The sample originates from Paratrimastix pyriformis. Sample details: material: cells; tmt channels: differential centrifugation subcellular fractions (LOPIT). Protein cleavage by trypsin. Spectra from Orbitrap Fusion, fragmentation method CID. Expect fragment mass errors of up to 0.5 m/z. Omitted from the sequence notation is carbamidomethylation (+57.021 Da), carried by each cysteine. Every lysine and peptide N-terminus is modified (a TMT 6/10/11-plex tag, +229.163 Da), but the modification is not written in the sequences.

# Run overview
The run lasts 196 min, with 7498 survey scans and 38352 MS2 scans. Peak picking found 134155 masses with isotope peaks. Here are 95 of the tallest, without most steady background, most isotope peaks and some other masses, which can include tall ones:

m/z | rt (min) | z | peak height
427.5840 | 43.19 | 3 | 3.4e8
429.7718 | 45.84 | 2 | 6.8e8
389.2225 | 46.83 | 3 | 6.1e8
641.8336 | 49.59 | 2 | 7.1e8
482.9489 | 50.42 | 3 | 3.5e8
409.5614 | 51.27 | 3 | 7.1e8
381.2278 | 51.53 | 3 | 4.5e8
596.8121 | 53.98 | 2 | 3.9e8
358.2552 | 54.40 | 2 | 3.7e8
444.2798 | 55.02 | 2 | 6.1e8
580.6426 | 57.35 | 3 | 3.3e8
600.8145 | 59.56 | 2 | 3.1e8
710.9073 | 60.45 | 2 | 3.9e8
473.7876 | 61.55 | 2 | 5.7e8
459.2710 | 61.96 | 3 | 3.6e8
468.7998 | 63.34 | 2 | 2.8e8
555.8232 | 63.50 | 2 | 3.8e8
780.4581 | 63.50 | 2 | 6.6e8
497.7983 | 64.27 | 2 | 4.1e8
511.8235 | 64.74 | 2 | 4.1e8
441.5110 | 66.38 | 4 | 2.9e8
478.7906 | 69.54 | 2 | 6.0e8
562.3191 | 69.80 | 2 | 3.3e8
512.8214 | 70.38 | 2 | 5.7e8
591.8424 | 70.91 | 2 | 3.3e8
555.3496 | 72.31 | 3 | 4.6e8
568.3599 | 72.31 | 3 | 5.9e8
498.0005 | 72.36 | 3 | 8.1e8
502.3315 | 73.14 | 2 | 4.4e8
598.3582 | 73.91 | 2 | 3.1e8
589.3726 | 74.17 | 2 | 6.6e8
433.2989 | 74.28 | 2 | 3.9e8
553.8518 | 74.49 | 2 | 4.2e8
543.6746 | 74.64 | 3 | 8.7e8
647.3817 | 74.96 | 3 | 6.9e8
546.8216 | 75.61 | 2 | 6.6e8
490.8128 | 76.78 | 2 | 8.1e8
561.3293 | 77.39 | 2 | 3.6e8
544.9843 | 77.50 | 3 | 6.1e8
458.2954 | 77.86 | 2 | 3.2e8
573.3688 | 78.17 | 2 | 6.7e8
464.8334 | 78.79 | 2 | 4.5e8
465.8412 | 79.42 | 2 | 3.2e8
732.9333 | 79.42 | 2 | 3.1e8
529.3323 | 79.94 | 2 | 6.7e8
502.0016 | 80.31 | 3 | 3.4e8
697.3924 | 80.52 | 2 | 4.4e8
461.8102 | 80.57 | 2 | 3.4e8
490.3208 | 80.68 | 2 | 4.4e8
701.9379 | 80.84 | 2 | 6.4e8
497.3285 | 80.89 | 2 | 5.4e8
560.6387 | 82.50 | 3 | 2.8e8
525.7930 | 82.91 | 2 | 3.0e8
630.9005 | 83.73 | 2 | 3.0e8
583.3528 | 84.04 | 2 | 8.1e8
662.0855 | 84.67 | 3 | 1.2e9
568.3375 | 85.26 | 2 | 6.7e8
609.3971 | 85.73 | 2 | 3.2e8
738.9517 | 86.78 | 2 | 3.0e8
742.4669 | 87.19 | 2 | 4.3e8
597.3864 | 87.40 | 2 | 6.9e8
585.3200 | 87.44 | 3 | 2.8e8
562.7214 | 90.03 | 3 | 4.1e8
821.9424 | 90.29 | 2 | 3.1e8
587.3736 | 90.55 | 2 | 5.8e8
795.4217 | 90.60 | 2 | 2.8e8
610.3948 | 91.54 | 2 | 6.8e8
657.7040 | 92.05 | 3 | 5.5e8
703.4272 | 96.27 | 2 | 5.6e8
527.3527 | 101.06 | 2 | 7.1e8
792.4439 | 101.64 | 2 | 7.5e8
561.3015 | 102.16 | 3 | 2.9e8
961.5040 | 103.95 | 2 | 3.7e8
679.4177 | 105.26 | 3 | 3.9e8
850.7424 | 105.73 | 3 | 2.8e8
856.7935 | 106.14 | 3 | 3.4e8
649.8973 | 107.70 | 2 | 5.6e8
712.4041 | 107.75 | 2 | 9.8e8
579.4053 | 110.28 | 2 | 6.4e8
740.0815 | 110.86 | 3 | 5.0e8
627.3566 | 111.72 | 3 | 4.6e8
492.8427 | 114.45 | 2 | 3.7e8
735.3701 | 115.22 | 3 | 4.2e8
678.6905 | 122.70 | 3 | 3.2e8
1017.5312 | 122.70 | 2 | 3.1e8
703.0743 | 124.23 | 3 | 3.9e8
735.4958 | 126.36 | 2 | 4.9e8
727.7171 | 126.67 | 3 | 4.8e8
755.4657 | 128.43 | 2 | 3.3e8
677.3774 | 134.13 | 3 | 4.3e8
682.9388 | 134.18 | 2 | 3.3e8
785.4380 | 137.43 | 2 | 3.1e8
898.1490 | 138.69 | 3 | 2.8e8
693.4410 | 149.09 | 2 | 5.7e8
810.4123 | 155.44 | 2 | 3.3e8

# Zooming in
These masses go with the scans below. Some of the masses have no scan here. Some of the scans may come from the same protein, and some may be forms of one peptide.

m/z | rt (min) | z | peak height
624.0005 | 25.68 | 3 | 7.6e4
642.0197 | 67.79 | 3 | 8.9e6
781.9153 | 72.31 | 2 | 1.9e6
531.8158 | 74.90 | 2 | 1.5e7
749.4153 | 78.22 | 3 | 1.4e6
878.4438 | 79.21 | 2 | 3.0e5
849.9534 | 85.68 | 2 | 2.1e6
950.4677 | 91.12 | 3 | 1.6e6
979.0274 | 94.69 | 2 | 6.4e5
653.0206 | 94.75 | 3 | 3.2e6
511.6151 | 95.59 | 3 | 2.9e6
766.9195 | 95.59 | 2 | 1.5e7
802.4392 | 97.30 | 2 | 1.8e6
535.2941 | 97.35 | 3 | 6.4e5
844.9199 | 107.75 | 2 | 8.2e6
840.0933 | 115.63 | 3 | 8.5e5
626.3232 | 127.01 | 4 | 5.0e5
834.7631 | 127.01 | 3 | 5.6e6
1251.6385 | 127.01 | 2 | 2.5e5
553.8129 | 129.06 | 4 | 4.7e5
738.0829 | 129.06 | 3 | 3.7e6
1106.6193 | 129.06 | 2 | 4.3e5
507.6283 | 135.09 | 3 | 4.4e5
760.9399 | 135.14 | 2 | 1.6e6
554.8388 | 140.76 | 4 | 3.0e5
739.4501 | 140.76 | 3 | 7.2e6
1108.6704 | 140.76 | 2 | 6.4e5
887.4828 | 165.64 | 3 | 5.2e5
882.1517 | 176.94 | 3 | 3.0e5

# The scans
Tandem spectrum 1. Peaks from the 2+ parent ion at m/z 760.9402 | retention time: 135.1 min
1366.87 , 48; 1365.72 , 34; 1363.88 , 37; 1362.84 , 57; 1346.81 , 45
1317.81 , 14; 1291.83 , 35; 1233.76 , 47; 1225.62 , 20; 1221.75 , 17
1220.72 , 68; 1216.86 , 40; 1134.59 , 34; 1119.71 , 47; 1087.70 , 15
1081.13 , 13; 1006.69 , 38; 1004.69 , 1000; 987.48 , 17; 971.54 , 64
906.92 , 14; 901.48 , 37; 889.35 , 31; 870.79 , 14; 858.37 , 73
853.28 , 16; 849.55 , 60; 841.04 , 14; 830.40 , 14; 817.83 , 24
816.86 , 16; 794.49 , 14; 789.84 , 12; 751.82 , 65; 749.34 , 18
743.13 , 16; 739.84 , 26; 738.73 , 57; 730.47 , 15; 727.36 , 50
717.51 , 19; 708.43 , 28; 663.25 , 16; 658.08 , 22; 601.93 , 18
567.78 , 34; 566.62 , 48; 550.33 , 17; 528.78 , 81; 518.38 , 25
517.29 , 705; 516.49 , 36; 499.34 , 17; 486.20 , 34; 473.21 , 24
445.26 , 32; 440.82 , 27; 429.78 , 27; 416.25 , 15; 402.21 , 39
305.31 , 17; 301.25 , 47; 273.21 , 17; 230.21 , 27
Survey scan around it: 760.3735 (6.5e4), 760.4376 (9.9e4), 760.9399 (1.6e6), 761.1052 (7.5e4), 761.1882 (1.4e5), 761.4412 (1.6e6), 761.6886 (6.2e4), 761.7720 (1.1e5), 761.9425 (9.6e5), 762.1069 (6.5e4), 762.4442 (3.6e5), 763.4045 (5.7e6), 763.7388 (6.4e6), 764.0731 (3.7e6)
Putative IDs:
#1 ATDPIMLYVLR [99%]
Labelled peaks: {"550.33": "y4", "1004.69": "y8", "1119.71": "y9 +D", "1220.72": "y10 +T", "301.25": "b1 +A", "402.21": "b2 +T", "517.29": "b3 +D", "727.36": "b5 +PI", "858.37": "b6 +M", "971.54": "b7 +L", "1134.59": "b8 +Y", "1233.76": "b9 +V", "1346.81": "b10 +L", "499.34": "b3-18", "518.38": "b3+i", "1221.75": "y10+i"}

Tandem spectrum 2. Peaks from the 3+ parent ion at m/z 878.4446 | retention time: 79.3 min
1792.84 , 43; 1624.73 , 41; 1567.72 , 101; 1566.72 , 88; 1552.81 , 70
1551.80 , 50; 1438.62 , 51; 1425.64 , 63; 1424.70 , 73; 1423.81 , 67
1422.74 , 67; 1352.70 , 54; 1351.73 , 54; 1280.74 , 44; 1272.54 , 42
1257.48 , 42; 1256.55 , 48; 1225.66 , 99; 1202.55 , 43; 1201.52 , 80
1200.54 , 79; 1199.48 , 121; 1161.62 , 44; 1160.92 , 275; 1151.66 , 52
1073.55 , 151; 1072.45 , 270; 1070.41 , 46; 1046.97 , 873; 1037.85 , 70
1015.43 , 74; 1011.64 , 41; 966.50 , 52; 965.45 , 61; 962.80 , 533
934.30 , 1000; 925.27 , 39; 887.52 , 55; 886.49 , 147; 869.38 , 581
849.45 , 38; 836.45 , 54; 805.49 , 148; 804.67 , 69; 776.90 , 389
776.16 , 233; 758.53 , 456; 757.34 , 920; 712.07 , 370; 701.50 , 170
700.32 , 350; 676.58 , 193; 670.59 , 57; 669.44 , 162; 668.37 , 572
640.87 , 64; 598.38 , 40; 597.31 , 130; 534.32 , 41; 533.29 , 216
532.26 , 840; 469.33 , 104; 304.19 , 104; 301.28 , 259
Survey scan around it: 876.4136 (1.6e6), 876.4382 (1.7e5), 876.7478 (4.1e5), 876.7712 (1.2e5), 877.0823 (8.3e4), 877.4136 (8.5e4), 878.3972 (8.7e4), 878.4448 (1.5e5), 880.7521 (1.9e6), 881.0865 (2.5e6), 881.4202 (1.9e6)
Putative IDs: no confident match

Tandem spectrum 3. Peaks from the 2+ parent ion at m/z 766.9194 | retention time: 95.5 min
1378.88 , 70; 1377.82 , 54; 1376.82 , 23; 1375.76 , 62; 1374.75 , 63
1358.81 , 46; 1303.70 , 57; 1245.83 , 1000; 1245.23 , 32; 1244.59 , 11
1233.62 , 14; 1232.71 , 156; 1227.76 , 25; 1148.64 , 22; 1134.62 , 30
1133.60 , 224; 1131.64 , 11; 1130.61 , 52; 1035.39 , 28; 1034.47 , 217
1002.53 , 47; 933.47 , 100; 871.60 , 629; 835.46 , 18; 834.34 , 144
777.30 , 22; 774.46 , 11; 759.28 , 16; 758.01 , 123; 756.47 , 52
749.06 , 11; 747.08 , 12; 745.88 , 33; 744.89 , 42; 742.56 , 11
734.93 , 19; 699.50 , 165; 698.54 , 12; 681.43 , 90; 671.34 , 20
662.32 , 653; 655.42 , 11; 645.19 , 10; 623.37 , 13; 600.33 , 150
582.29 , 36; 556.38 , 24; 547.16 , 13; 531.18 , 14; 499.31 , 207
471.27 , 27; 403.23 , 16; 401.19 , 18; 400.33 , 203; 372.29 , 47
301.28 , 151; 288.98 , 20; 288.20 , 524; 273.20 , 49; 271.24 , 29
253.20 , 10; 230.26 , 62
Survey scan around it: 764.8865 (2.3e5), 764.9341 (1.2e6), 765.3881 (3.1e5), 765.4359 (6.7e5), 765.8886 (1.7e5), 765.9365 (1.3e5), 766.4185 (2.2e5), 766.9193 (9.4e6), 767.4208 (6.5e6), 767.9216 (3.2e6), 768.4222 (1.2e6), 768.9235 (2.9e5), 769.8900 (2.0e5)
Putative IDs:
#1 AVVTVGDMQDIR [99%]
Labelled peaks: {"288.20": "y2 +IR", "403.23": "y3 +D", "662.32": "y5 +MQ", "777.30": "y6 +D", "834.34": "y7 +G", "933.47": "y8 +V", "1034.47": "y9 +T", "1133.60": "y10 +V", "1232.71": "y11 +V", "301.28": "b1 +A", "400.33": "b2 +V", "499.31": "b3 +V", "600.33": "b4 +T", "699.50": "b5 +V", "756.47": "b6 +G", "871.60": "b7 +D", "1002.53": "b8 +M", "1130.61": "b9 +Q", "1245.83": "b10 +D", "1358.81": "b11 +I", "271.24": "y2-17", "582.29": "b4-18", "681.43": "b5-18", "1227.76": "b10-18", "273.20": "a1", "372.29": "a2", "471.27": "a3", "758.01": "prec-18^2", "401.19": "b2+i", "835.46": "y7+i", "1035.39": "y9+i", "1131.64": "b9+i", "1134.62": "y10+i", "1233.62": "y11+i"}

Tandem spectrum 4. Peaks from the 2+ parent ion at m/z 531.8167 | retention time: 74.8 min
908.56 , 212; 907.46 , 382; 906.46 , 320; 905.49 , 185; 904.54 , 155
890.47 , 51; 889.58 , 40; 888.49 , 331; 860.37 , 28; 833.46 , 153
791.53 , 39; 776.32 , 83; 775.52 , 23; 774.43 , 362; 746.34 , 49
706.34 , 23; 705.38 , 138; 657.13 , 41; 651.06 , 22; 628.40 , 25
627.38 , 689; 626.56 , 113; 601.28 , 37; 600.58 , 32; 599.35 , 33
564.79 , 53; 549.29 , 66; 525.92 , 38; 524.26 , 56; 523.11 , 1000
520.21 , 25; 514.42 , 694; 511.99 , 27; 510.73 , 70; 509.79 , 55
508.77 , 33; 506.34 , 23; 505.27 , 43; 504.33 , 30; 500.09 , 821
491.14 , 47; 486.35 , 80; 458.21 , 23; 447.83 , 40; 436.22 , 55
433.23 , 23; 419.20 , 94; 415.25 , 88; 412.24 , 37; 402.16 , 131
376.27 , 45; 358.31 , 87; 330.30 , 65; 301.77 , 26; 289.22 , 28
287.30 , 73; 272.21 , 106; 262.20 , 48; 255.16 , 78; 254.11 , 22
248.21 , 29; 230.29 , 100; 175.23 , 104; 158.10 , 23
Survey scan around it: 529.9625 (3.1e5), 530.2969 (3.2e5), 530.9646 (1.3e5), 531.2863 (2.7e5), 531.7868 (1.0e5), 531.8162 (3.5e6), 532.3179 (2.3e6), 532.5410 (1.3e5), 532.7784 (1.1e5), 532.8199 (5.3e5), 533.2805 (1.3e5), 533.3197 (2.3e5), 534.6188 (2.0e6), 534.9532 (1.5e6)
Putative IDs:
#1 GAGVLFNR [99%]
Labelled peaks: {"175.23": "y1 +R", "289.22": "y2 +N", "436.22": "y3 +F", "549.29": "y4 +L", "705.38": "y6 +GV", "776.32": "y7 +A", "287.30": "b1 +G", "358.31": "b2 +A", "415.25": "b3 +G", "514.42": "b4 +V", "627.38": "b5 +L", "774.43": "b6 +F", "888.49": "b7 +N", "158.10": "y1-17", "272.21": "y2-17", "419.20": "y3-17", "330.30": "a2", "523.11": "prec-18^2", "628.40": "b5+i", "706.34": "y6+i", "775.52": "b6+i", "889.58": "b7+i"}

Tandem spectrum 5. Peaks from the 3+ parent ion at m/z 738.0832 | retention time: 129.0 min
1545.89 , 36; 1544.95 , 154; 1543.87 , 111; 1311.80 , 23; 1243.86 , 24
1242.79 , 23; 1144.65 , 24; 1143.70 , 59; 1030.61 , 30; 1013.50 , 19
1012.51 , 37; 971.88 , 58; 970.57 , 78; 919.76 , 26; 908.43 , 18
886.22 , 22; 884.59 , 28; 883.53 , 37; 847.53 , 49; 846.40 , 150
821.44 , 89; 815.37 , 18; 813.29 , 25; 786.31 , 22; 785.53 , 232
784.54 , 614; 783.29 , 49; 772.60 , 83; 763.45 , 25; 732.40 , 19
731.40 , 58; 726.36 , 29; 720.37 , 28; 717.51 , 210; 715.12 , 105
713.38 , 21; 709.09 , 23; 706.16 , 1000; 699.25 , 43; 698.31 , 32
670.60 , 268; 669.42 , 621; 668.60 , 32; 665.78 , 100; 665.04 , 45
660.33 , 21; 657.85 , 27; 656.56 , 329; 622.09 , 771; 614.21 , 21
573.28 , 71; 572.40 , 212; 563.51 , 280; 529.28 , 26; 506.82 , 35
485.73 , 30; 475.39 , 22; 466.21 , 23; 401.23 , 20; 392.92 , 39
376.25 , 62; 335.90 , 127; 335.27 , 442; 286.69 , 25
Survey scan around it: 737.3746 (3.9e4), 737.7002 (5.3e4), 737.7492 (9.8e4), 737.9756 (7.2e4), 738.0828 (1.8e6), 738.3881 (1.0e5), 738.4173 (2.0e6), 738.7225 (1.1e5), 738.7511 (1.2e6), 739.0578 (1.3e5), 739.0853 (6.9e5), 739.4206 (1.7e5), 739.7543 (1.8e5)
Putative IDs:
#1 DAIMADPSLVSVDPPVK [99%]
Labelled peaks: {"376.25": "y1 +K", "475.39": "y2 +V", "572.40": "y3 +P", "286.69": "y3^2", "669.42": "y4 +P", "335.27": "y4^2", "784.54": "y5 +D", "392.92": "y5^2", "883.53": "y6 +V", "970.57": "y7 +S", "529.28": "b3 +DAI", "660.33": "b4 +M", "731.40": "b5 +A", "846.40": "b6 +D", "1030.61": "b8 +PS", "1143.70": "b9 +L", "1242.79": "b10 +V", "622.09": "b10^2", "665.78": "b11^2 +S", "715.12": "b12^2 +V", "1543.87": "b13 +D", "772.60": "b13^2", "713.38": "b5-18", "1012.51": "b8-18", "506.82": "b8-18^2", "563.51": "b9-18^2", "656.56": "b11-18^2", "706.16": "b12-18^2", "763.45": "b13-18^2", "573.28": "y3+i", "670.60": "y4+i", "732.40": "b5+i", "785.53": "y5+i", "847.53": "b6+i", "1013.50": "b8-18+i", "1144.65": "b9+i"}

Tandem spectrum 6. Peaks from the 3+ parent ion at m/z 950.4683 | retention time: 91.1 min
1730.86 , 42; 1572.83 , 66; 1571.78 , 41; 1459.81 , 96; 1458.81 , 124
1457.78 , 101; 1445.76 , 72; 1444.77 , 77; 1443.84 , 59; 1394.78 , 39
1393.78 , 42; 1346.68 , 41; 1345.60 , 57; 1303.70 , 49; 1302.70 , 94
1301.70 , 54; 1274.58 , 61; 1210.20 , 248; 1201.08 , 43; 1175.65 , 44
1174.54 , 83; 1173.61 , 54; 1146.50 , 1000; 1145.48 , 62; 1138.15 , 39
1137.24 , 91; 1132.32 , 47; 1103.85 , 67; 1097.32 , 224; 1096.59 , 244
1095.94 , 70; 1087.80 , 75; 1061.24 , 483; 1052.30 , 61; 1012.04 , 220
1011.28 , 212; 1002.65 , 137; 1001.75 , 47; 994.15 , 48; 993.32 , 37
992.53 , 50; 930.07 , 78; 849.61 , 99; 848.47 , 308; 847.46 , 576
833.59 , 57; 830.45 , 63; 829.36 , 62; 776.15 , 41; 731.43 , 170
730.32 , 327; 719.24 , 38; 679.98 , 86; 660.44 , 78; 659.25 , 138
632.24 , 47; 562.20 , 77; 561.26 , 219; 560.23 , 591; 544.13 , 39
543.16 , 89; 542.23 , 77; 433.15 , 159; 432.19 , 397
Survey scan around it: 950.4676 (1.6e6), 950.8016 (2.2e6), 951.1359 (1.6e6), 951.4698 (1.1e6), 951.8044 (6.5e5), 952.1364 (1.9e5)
Putative IDs:
#1 CLESGAPGTAQGVGSQQYVAVQPCR [99%]
Labelled peaks: {"432.19": "y3 +PCR", "560.23": "y4 +Q", "659.25": "y5 +V", "730.32": "y6 +A", "992.53": "y8 +YV", "1174.54": "y23^2", "632.24": "b3 +CLE", "719.24": "b4 +S", "847.46": "b6 +GA", "1173.61": "b10", "1301.70": "b11 +Q", "679.98": "b12^2 +G", "1457.78": "b13 +V", "1011.28": "b18^2", "1095.94": "b20^2 +VA", "542.23": "y4-18", "543.16": "y4-17", "1730.86": "y16-17", "433.15": "y3+i", "544.13": "y4-17+i", "561.26": "y4+i", "660.44": "y5+i", "731.43": "y6+i", "848.47": "b6+i"}

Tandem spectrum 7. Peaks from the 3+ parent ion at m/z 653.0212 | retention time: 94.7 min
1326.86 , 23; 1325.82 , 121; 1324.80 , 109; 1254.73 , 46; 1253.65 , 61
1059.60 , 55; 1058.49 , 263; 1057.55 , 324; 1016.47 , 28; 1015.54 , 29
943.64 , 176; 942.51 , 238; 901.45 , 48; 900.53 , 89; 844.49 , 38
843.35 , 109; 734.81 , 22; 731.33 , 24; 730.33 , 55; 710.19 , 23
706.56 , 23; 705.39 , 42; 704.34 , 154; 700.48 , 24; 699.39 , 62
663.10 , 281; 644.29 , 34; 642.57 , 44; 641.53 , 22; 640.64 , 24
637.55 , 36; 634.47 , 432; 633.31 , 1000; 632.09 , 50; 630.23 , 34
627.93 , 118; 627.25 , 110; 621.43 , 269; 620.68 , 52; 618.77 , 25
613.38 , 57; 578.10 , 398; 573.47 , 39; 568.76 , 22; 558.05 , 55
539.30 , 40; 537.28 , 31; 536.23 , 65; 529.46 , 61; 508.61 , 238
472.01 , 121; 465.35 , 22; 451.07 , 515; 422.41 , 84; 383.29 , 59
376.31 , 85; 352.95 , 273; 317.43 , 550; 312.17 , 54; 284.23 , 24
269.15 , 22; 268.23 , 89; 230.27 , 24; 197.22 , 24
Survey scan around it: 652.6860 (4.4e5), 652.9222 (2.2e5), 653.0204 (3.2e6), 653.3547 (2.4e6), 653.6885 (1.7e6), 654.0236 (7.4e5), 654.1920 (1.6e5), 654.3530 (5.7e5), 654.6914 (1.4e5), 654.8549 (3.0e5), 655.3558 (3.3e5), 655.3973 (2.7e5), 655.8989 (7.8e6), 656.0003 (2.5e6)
Putative IDs:
#1 QAEDGLVDPVAPCK [99%]
Labelled peaks: {"376.31": "y1 +K", "536.23": "y2 +C", "633.31": "y3 +P", "317.43": "y3^2", "704.34": "y4 +A", "352.95": "y4^2", "900.53": "y6 +PV", "451.07": "y6^2", "1015.54": "y7 +D", "508.61": "y7^2", "558.05": "y8^2 +V", "730.33": "b5", "843.35": "b6 +L", "422.41": "b6^2", "942.51": "b7 +V", "472.01": "b7^2", "1057.55": "b8 +D", "529.46": "b8^2", "578.10": "b9^2 +P", "1253.65": "b10 +V", "627.25": "b10^2", "1324.80": "b11 +A", "663.10": "b11^2", "568.76": "b9-18^2", "537.28": "y2+i", "634.47": "y3+i", "705.39": "y4+i", "731.33": "b5+i", "844.49": "b6+i", "901.45": "y6+i", "943.64": "b7+i", "1058.49": "b8+i", "1254.73": "b10+i"}

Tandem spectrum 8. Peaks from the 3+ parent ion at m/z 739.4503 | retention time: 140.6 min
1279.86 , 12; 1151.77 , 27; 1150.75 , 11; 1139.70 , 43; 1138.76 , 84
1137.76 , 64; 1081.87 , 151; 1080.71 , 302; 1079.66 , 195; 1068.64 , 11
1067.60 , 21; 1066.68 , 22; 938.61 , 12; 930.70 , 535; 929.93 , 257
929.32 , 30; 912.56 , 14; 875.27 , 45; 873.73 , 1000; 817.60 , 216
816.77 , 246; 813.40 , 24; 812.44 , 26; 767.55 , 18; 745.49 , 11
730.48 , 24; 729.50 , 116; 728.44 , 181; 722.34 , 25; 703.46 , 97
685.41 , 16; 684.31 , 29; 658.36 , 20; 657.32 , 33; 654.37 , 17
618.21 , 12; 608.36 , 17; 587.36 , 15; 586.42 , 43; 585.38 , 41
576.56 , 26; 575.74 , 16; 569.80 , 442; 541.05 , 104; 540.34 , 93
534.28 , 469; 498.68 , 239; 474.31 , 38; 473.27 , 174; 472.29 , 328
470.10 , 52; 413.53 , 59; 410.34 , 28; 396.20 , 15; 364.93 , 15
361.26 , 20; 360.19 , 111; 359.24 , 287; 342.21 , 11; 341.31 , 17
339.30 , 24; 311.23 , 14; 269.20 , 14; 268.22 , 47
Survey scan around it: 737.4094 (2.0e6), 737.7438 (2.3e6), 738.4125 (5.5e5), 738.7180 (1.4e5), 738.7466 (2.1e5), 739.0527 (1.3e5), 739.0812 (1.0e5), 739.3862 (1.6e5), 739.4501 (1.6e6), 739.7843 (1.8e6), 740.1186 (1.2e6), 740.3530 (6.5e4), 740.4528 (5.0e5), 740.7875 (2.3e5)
Putative IDs:
#1 AATLAAPLGAAPAVQVILPSR [99%]
Labelled peaks: {"359.24": "y3 +PSR", "472.29": "y4 +L", "585.38": "y5 +I", "684.31": "y6 +V", "812.44": "y7 +Q", "1079.66": "y10 +PAV", "540.34": "y10^2", "1150.75": "y11 +A", "586.42": "b4", "657.32": "b5 +A", "728.44": "b6 +A", "938.61": "b8 +PL", "1066.68": "b10 +GA", "534.28": "b10^2", "1137.76": "b11 +A", "569.80": "b11^2", "816.77": "b16^2", "929.93": "b18^2 +IL", "587.36": "b4+i", "685.41": "y6+i"}

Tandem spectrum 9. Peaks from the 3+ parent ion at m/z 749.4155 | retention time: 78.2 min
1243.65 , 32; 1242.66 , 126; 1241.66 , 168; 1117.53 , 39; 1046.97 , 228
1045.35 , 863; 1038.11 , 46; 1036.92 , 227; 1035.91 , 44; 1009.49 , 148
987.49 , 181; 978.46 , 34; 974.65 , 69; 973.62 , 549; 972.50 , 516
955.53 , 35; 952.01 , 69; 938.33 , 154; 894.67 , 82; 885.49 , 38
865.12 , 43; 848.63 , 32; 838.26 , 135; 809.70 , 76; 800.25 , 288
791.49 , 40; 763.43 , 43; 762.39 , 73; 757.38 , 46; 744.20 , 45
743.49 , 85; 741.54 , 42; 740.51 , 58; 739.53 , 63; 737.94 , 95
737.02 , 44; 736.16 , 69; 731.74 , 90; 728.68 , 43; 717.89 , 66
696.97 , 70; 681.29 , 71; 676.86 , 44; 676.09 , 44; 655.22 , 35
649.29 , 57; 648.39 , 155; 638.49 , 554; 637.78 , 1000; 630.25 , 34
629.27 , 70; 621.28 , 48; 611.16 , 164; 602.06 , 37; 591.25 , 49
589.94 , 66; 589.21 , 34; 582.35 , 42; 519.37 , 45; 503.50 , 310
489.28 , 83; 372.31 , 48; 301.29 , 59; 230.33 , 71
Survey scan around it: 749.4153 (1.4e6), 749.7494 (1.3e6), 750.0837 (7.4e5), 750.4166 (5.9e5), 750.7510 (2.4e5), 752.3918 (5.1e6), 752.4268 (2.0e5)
Putative IDs:
#1 AAFEKPGDSQQGLGGAVR [99%]
Labelled peaks: {"230.33": "y5^2", "629.27": "y7 +GL", "757.38": "y8 +Q", "885.49": "y9 +Q", "972.50": "y10 +S", "1241.66": "y13 +PGD", "621.28": "y13^2", "800.25": "y14^2 +K", "938.33": "y16^2 +FE", "973.62": "y17^2 +A", "301.29": "b1 +A", "372.31": "b2 +A", "519.37": "b3 +F", "648.39": "b4 +E", "503.50": "b5^2 +K", "637.78": "b8^2 +PGD", "809.70": "b11^2 +SQQ", "838.26": "b12^2 +G", "894.67": "b13^2 +L", "1036.92": "b17^2", "739.53": "y8-18", "987.49": "b16^2 or b5-18", "743.49": "prec-18^3", "630.25": "y7+i", "649.29": "b4+i", "1242.66": "y13+i"}

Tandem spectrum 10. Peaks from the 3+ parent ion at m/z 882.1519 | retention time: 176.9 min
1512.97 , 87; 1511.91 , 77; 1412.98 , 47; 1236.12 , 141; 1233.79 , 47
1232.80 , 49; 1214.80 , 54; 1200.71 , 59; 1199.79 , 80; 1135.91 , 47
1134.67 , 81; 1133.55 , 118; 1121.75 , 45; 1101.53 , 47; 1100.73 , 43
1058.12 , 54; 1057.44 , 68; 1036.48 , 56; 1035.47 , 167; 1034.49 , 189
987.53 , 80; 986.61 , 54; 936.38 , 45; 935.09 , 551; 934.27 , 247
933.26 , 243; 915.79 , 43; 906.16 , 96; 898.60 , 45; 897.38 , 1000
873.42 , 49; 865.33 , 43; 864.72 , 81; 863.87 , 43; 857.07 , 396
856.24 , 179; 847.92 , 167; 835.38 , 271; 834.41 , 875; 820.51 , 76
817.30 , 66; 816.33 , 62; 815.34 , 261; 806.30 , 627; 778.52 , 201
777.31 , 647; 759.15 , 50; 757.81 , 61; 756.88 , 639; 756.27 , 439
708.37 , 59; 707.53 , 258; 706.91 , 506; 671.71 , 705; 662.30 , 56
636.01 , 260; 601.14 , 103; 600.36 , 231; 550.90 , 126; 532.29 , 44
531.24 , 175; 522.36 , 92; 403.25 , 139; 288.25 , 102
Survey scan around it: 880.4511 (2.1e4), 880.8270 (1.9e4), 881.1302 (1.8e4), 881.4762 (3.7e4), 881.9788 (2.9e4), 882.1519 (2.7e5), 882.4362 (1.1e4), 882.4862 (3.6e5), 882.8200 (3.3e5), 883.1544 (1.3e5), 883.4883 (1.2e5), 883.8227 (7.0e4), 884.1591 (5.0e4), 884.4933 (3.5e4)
Relative to scan 3, the neutral mass is about 1111.61 Da heavier. The peaks in common include that scan's y2, y3, y5, y6, y7, y9 and y10. Moved by the same mass: scan 3's b2 to 1511.91 (b15 here).
Putative IDs:
#1 MTLGLGAIGGVAAAVVTVGDMQDIR [99%]
Labelled peaks: {"288.25": "y2 +IR", "403.25": "y3 +D", "531.24": "y4 +Q", "662.30": "y5 +M", "777.31": "y6 +D", "834.41": "y7 +G", "1034.49": "y9 +TV", "1133.55": "y10 +V", "873.42": "b7", "986.61": "b8 +I", "522.36": "b9^2 +G", "1100.73": "b10 +G", "550.90": "b10^2", "1199.79": "b11 +V", "600.36": "b11^2", "636.01": "b12^2 +A", "671.71": "b13^2 +A", "706.91": "b14^2 +A", "1511.91": "b15 +V", "756.88": "b15^2", "806.30": "b16^2 +V", "906.16": "b18^2 +TV", "1121.75": "b22^2", "1236.12": "b24^2 +DI", "817.30": "y7-17", "532.29": "y4+i", "835.38": "y7+i", "1134.67": "y10+i", "1200.71": "b11+i", "1512.97": "b15+i"}

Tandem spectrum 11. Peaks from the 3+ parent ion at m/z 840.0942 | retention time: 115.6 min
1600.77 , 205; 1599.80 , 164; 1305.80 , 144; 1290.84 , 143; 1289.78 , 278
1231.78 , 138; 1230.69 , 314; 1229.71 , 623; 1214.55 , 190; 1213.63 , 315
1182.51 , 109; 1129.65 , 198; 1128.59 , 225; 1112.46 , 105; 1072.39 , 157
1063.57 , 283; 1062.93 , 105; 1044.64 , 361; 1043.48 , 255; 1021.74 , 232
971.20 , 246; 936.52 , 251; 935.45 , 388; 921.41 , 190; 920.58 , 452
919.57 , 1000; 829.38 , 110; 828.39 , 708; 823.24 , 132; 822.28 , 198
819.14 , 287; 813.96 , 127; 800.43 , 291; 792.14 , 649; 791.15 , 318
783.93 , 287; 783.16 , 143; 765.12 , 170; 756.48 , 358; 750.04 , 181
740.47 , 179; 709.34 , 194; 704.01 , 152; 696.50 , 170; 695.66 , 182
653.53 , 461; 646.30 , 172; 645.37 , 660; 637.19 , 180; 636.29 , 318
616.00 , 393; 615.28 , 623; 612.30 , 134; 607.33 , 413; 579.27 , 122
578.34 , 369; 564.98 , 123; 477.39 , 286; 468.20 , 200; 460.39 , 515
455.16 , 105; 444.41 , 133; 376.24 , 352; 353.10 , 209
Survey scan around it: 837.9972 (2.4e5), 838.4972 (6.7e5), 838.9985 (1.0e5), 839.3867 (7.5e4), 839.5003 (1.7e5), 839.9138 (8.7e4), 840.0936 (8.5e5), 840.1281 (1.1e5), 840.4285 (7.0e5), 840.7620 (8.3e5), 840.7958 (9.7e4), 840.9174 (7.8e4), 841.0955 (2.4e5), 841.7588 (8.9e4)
Putative IDs:
#1 M[Oxidation]TFQDM[Oxidation]ITPDSAPLMTTK [90%]
Labelled peaks: {"376.24": "y1 +K", "477.39": "y2 +T", "578.34": "y3 +T", "709.34": "y4 +M", "919.57": "y6 +PL", "1289.78": "y10", "645.37": "y10^2", "1128.59": "b7", "564.98": "b7^2", "1229.71": "b8 +T", "615.28": "b8^2", "765.12": "b11^2 +PDS", "1599.80": "b12 +A", "800.43": "b12^2", "971.20": "b15^2 +PLM", "1021.74": "b16^2 +T", "1072.39": "b17^2 +T", "607.33": "b3-18", "579.27": "y3+i", "920.58": "y6+i", "1129.65": "b7+i", "1230.69": "b8+i", "1290.84": "y10+i"}

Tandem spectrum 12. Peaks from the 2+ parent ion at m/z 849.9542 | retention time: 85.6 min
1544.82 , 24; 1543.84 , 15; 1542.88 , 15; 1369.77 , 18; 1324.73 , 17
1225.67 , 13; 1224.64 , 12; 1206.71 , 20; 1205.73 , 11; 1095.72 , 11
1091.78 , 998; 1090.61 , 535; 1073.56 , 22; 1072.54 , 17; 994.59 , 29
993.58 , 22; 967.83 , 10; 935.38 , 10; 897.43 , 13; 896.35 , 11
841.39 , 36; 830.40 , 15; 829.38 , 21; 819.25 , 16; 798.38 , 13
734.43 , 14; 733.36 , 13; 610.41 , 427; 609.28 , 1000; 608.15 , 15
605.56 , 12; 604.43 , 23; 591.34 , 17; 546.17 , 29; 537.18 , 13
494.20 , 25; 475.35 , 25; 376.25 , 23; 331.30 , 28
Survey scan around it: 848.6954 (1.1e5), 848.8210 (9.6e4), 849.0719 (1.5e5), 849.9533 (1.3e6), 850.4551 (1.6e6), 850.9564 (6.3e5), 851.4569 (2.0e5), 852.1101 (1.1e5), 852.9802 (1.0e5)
Putative IDs:
#1 TYDPPYEEVK [99%]
Labelled peaks: {"376.25": "y1 +K", "475.35": "y2 +V", "604.43": "y3 +E", "993.58": "y6 +PYE", "1090.61": "y7 +P", "331.30": "b1 +T", "494.20": "b2 +Y", "609.28": "b3 +D", "1073.56": "y7-17", "591.34": "b3-18", "1206.71": "b8-18", "610.41": "b3+i"}

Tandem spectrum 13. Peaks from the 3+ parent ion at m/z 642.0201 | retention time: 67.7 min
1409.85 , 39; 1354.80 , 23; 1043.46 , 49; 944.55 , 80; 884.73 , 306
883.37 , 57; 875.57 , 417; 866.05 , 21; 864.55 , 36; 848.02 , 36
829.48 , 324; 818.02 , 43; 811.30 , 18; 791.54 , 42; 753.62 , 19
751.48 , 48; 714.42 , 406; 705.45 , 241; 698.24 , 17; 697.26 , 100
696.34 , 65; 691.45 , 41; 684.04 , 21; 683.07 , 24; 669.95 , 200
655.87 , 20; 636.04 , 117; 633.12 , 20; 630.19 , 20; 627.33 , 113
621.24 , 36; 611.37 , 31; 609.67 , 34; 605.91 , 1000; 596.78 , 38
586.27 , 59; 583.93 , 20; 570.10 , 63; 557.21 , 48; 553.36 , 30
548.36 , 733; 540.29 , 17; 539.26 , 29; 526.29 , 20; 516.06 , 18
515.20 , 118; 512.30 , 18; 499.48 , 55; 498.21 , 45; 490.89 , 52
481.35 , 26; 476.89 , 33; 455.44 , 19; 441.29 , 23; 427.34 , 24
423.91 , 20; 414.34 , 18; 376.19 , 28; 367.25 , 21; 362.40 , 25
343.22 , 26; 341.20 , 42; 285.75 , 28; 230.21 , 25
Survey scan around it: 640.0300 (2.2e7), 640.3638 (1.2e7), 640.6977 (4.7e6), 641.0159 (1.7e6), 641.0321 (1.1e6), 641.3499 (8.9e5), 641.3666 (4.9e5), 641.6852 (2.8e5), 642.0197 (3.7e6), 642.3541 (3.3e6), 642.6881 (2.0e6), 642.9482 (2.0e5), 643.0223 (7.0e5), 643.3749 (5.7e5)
Putative IDs:
#1 IARPTIVDDQAPQDR [99%]
Labelled peaks: {"515.20": "y4", "586.27": "y5 +A", "714.42": "y6 +Q", "829.48": "y7 +D", "944.55": "y8 +D", "1043.46": "y9 +V", "1354.80": "y12 +PTI", "791.54": "y14^2 +AR", "343.22": "b1 +I", "414.34": "b2 +A", "285.75": "b3^2 +R", "441.29": "b6^2 +PTI", "490.89": "b7^2 +V", "548.36": "b8^2 +D", "605.91": "b9^2 +D", "669.95": "b10^2 +Q", "1409.85": "b11 +A", "705.45": "b11^2", "818.02": "b13^2 +PQ", "875.57": "b14^2 +D", "697.26": "y6-17", "553.36": "b3-17", "751.48": "b5-17", "864.55": "b6-17", "636.04": "prec-18^3", "516.06": "y4+i", "698.24": "y6-17+i"}

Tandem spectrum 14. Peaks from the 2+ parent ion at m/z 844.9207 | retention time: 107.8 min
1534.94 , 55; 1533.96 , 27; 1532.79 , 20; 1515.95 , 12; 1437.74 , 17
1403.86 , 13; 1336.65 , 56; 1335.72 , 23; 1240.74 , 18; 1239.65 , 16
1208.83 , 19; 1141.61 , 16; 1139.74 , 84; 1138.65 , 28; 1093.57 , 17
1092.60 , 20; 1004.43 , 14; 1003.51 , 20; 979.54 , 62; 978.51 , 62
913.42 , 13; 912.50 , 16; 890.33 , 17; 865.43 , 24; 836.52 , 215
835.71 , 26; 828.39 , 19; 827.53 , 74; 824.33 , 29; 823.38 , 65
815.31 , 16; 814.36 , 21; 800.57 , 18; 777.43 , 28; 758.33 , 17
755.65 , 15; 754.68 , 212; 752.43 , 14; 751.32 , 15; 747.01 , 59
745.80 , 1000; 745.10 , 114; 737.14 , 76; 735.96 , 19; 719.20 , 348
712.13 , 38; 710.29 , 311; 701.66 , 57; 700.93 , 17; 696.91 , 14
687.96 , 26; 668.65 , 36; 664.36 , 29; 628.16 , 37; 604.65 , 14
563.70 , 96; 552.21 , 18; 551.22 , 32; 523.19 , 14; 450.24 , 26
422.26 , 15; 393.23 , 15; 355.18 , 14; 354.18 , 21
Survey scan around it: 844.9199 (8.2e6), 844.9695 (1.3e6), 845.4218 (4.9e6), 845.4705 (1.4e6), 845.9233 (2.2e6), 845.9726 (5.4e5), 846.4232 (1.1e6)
Putative IDs:
#1 YGLTSNINDQTAY [90%]
Labelled peaks: {"354.18": "y3 +TAY", "450.24": "b2 +YG", "664.36": "b4 +LT", "865.43": "b6 +SN", "978.51": "b7 +I", "1335.72": "b10 +NDQ", "563.70": "b3 or y10^2"}

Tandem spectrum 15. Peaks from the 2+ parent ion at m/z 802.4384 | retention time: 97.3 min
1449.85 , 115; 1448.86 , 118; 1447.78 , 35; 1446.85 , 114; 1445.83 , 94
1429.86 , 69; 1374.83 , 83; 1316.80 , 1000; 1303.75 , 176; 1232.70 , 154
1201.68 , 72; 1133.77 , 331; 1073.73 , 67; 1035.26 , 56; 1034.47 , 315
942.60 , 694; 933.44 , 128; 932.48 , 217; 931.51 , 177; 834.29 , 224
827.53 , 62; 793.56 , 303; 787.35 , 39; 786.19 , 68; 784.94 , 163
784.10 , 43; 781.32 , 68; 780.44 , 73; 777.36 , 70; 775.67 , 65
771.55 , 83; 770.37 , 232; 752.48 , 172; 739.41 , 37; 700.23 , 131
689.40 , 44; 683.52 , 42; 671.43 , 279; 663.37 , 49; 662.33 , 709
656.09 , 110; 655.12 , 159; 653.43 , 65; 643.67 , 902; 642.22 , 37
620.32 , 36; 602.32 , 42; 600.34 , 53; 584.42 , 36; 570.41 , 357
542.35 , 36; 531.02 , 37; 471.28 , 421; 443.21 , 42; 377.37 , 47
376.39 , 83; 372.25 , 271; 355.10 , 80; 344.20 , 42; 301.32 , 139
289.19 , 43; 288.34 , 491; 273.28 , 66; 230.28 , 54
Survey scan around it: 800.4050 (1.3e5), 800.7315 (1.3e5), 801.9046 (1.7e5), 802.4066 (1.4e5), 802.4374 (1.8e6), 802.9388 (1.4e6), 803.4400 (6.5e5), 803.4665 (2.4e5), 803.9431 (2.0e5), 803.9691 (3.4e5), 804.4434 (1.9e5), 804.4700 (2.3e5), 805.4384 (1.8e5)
Compared with scan 3, this peptide measures about 71.04 Da heavier. Recurring here: that scan's b1, y2, y5, y6, y7, y9, y10 and y11. Shifted by that mass: that scan's b2 to 471.28 (b3 here), b3 to 570.41 (b4 here), b4 to 671.43 (b5 here), b5 to 770.37 (b6 here), b6 to 827.53 (b7 here).
Putative IDs:
#1 AAVVTVGDMQDIR [99%]
Labelled peaks: {"288.34": "y2 +IR", "662.33": "y5 +MQD", "777.36": "y6 +D", "834.29": "y7 +G", "1034.47": "y9 +TV", "1133.77": "y10 +V", "1232.70": "y11 +V", "1303.75": "y12 +A", "301.32": "b1 +A", "372.25": "b2 +A", "471.28": "b3 +V", "570.41": "b4 +V", "671.43": "b5 +T", "770.37": "b6 +V", "827.53": "b7 +G", "942.60": "b8 +D", "1073.73": "b9 +M", "1201.68": "b10 +Q", "1316.80": "b11 +D", "1429.86": "b12 +I", "653.43": "b5-18", "752.48": "b6-18", "273.28": "a1", "344.20": "a2", "443.21": "a3", "542.35": "a4", "793.56": "prec-18^2", "663.37": "y5+i", "771.55": "b6+i"}

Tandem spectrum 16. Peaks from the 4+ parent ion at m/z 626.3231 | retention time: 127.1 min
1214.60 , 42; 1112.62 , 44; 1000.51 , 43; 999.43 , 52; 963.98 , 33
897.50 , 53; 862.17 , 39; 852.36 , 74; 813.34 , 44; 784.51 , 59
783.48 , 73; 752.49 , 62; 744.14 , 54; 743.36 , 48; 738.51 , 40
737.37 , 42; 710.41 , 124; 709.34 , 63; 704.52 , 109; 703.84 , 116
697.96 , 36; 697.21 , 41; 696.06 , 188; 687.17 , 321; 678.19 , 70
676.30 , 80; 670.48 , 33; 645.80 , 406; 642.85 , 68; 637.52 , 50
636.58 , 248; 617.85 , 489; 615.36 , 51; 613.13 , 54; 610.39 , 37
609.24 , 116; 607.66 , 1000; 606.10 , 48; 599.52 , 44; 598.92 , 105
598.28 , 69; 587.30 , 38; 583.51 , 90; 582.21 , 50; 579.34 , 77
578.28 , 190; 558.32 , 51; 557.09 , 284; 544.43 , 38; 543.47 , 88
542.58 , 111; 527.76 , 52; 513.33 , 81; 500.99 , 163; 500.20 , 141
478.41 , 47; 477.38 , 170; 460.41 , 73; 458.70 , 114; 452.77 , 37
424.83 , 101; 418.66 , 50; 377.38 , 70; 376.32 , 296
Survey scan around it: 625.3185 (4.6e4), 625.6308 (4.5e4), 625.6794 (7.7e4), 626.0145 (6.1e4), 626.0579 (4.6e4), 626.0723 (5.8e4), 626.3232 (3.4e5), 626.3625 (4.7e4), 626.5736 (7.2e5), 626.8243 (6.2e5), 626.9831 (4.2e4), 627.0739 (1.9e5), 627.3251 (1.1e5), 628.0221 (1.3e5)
Compared with scan 11, this peptide measures about 16.00 Da lighter. The peaks in common include scan 11's y1, y2, y3 and y10^2. Moved by the same mass, divided by the ion's charge: scan 11's b7 to 1112.62, b8^2 to 607.66.
Putative IDs:
#1 MTFQDM[Oxidation]ITPDSAPLMTTK [90%]
#2 M[Oxidation]TFQDMITPDSAPLMTTK [5%]
Positional isomers that this scan does not fully resolve.
Labelled peaks, assuming the first: {"376.32": "y1 +K", "477.38": "y2 +T", "578.28": "y3 +T", "645.80": "y10^2", "696.06": "y11^2 +T", "752.49": "y12^2 +I", "609.24": "b3 +MTF", "737.37": "b4 +Q", "852.36": "b5 +D", "999.43": "b6 +M[Oxidation]", "500.20": "b6^2", "1112.62": "b7 +I", "607.66": "b8^2 +T", "897.50": "b14^2", "704.52": "b10-18^2", "377.38": "y1+i", "478.41": "y2+i", "579.34": "y3+i", "610.39": "b3+i"}

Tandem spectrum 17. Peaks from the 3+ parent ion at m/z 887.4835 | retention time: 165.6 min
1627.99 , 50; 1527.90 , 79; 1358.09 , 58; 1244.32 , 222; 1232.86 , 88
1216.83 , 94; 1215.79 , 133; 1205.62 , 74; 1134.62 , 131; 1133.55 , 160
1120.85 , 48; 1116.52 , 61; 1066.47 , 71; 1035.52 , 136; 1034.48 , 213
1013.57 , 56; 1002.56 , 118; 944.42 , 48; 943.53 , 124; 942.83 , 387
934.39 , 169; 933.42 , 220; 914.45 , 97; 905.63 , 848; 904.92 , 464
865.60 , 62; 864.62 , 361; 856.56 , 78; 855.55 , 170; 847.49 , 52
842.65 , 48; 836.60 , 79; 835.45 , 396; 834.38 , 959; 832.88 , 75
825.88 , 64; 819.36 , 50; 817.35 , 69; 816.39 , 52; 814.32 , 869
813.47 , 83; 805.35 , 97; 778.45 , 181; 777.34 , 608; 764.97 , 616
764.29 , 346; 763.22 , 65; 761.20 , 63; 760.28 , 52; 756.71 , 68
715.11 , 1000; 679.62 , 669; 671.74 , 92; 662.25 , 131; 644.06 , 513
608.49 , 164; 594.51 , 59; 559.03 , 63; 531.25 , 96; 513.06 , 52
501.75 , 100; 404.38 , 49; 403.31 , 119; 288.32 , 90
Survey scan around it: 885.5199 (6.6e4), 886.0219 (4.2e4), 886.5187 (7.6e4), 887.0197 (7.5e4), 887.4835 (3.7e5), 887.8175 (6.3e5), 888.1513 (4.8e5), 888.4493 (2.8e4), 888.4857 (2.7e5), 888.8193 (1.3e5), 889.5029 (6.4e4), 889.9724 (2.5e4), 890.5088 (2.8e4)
Against scan 10, the neutral mass is about 15.99 Da heavier. Shared peaks include that scan's y2, y3, y4, y5, y6, y7, y9 and y10. Shifted by that mass, divided by the ion's charge: that scan's b8 to 1002.56, b11 to 1215.79, b11^2 to 608.49, b12^2 to 644.06, b13^2 to 679.62.
Putative IDs:
#1 M[Oxidation]TLGLGAIGGVAAAVVTVGDMQDIR [99%]
Labelled peaks: {"288.32": "y2 +IR", "403.31": "y3 +D", "531.25": "y4 +Q", "662.25": "y5 +M", "777.34": "y6 +D", "834.38": "y7 +G", "933.42": "y8 +V", "1034.48": "y9 +T", "1133.55": "y10 +V", "1002.56": "b8", "501.75": "b8^2", "1215.79": "b11 +GGV", "608.49": "b11^2", "644.06": "b12^2 +A", "679.62": "b13^2 +A", "715.11": "b14^2 +A", "1527.90": "b15 +V", "764.29": "b15^2", "814.32": "b16^2 +V", "864.62": "b17^2 +T", "914.45": "b18^2 +V", "942.83": "b19^2 +G", "760.28": "y6-17", "816.39": "y7-18", "817.35": "y7-17", "855.55": "b17-18^2", "904.92": "b18-18^2", "778.45": "y6+i", "835.45": "y7+i", "1134.62": "y10+i", "1216.83": "b11+i"}

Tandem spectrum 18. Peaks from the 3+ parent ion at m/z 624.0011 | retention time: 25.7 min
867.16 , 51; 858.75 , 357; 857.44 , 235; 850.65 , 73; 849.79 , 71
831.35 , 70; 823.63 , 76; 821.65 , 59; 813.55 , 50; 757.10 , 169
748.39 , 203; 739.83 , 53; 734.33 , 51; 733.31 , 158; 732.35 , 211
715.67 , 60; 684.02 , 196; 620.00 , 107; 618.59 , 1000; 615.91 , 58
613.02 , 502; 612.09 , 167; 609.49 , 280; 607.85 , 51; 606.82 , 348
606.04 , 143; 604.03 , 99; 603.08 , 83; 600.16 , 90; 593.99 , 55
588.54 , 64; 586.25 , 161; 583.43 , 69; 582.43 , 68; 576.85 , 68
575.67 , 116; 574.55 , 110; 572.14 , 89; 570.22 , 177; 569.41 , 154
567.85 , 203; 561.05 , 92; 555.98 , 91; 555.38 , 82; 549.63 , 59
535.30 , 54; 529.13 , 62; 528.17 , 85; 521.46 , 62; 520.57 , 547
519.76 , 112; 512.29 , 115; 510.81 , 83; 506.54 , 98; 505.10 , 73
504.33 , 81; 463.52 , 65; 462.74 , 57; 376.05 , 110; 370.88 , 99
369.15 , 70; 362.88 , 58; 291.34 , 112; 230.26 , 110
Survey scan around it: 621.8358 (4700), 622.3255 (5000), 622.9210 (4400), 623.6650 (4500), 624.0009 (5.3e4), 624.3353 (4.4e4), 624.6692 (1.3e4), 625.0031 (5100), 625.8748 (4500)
Putative IDs:
#1 RGHCANNVNNQK [80%]
Labelled peaks: {"376.05": "y1 +K", "504.33": "y2 +Q", "732.35": "y4 +NN", "831.35": "y5 +V", "370.88": "b4^2", "520.57": "b7^2 +ANN", "570.22": "b8^2 +V", "684.02": "b10^2 +NN"}

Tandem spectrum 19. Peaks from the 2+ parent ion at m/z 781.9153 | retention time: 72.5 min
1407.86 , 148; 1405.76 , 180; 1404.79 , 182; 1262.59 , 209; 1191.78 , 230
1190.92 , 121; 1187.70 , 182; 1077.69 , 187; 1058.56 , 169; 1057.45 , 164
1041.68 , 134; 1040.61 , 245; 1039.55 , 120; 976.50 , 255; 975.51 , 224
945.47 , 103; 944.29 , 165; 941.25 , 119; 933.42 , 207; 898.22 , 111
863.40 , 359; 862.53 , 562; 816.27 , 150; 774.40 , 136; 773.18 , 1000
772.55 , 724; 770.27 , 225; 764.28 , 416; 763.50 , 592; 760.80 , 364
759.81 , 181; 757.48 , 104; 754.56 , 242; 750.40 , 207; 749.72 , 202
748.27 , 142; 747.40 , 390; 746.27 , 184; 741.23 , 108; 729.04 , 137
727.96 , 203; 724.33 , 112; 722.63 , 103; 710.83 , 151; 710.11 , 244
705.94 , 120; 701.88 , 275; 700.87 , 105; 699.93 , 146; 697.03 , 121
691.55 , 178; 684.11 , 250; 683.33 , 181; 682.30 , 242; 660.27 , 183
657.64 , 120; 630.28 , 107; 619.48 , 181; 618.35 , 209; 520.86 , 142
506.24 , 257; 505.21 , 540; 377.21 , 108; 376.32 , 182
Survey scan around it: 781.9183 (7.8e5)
Putative IDs:
#1 AAEEELSVASTAR [99%]
Labelled peaks: {"505.21": "y5", "933.42": "y9", "1262.59": "y12 +AEE", "630.28": "b4", "1058.56": "b8", "741.23": "b5-18", "1040.61": "b8-18", "773.18": "prec-18^2", "1041.68": "b8-18+i"}

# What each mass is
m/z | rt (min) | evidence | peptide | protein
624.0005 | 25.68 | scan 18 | RGHCANNVNNQK (uncertain) | Serine/threonine-protein phosphatase (A0ABQ8UFR1), if the peptide is right
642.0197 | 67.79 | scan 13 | IARPTIVDDQAPQDR | Serine/threonine-protein phosphatase (A0ABQ8UFR1)
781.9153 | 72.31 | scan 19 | AAEEELSVASTAR | G-protein coupled receptors family 2 profile 2 domain-containing protein (A0ABQ8UNV7)
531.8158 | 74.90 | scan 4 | GAGVLFNR | Serine/threonine-protein phosphatase (A0ABQ8UFR1)
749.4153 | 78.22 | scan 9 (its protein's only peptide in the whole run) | AAFEKPGDSQQGLGGAVR | TmcB/TmcC TPR repeats domain-containing protein (A0ABQ8UHF3) (rests on one peptide)
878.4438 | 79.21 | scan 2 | unassigned | -
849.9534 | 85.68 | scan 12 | TYDPPYEEVK | Serine/threonine-protein phosphatase (A0ABQ8UFR1)
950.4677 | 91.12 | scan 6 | CLESGAPGTAQGVGSQQYVAVQPCR | DOMON domain-containing protein (A0ABQ8UWN4)
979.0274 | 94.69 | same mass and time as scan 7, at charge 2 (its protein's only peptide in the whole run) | QAEDGLVDPVAPCK | Major facilitator superfamily protein (A0ABQ8UD37) (rests on one peptide)
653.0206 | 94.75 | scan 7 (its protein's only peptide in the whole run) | QAEDGLVDPVAPCK | Major facilitator superfamily protein (A0ABQ8UD37) (rests on one peptide)
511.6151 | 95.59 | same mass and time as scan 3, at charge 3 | AVVTVGDMQDIR | DOMON domain-containing protein (A0ABQ8UWN4)
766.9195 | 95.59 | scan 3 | AVVTVGDMQDIR | DOMON domain-containing protein (A0ABQ8UWN4)
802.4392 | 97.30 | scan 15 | AAVVTVGDMQDIR | DOMON domain-containing protein (A0ABQ8UWN4)
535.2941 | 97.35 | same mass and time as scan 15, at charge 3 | AAVVTVGDMQDIR | DOMON domain-containing protein (A0ABQ8UWN4)
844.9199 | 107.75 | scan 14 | YGLTSNINDQTAY | DOMON domain-containing protein (A0ABQ8UWN4)
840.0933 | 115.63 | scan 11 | M[Oxidation]TFQDM[Oxidation]ITPDSAPLMTTK | DOMON domain-containing protein (A0ABQ8UWN4)
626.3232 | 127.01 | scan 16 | MTFQDM[Oxidation]ITPDSAPLMTTK (site uncertain) | DOMON domain-containing protein (A0ABQ8UWN4)
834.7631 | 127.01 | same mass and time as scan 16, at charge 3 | MTFQDM[Oxidation]ITPDSAPLMTTK (site uncertain) | DOMON domain-containing protein (A0ABQ8UWN4)
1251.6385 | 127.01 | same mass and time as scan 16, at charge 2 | MTFQDM[Oxidation]ITPDSAPLMTTK (site uncertain) | DOMON domain-containing protein (A0ABQ8UWN4)
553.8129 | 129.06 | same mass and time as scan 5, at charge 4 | DAIMADPSLVSVDPPVK | Serine/threonine-protein phosphatase (A0ABQ8UFR1)
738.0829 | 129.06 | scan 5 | DAIMADPSLVSVDPPVK | Serine/threonine-protein phosphatase (A0ABQ8UFR1)
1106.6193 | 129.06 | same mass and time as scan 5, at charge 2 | DAIMADPSLVSVDPPVK | Serine/threonine-protein phosphatase (A0ABQ8UFR1)
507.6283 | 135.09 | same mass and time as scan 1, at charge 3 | ATDPIMLYVLR | G-protein coupled receptors family 2 profile 2 domain-containing protein (A0ABQ8UNV7)
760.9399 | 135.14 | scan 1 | ATDPIMLYVLR | G-protein coupled receptors family 2 profile 2 domain-containing protein (A0ABQ8UNV7)
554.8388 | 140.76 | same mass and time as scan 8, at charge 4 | AATLAAPLGAAPAVQVILPSR | G-protein coupled receptors family 2 profile 2 domain-containing protein (A0ABQ8UNV7)
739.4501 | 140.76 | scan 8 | AATLAAPLGAAPAVQVILPSR | G-protein coupled receptors family 2 profile 2 domain-containing protein (A0ABQ8UNV7)
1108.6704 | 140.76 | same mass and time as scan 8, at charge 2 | AATLAAPLGAAPAVQVILPSR | G-protein coupled receptors family 2 profile 2 domain-containing protein (A0ABQ8UNV7)
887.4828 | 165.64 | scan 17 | M[Oxidation]TLGLGAIGGVAAAVVTVGDMQDIR | DOMON domain-containing protein (A0ABQ8UWN4)
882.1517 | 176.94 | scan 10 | MTLGLGAIGGVAAAVVTVGDMQDIR | DOMON domain-containing protein (A0ABQ8UWN4)

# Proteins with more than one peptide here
- Scans 1, 8 and 19: 3 peptides of G-protein coupled receptors family 2 profile 2 domain-containing protein (PAPYR_5800, A0ABQ8UNV7). These scans cover residues 2-12 and 189-222 of its 448 residues.
- Scans 3, 6, 10, 11, 14, 15, 16 and 17: 6 peptides of DOMON domain-containing protein (PAPYR_83, A0ABQ8UWN4). These scans cover residues 39-63, 76-100, 103-115 and 139-156 of its 278 residues.
- Scans 4, 5, 12 and 13: 4 peptides of Serine/threonine-protein phosphatase (PAPYR_7373, A0ABQ8UFR1). These scans cover residues 500-509, 517-533, 668-682 and 708-715 of its 844 residues. Scan 18 may belong here too.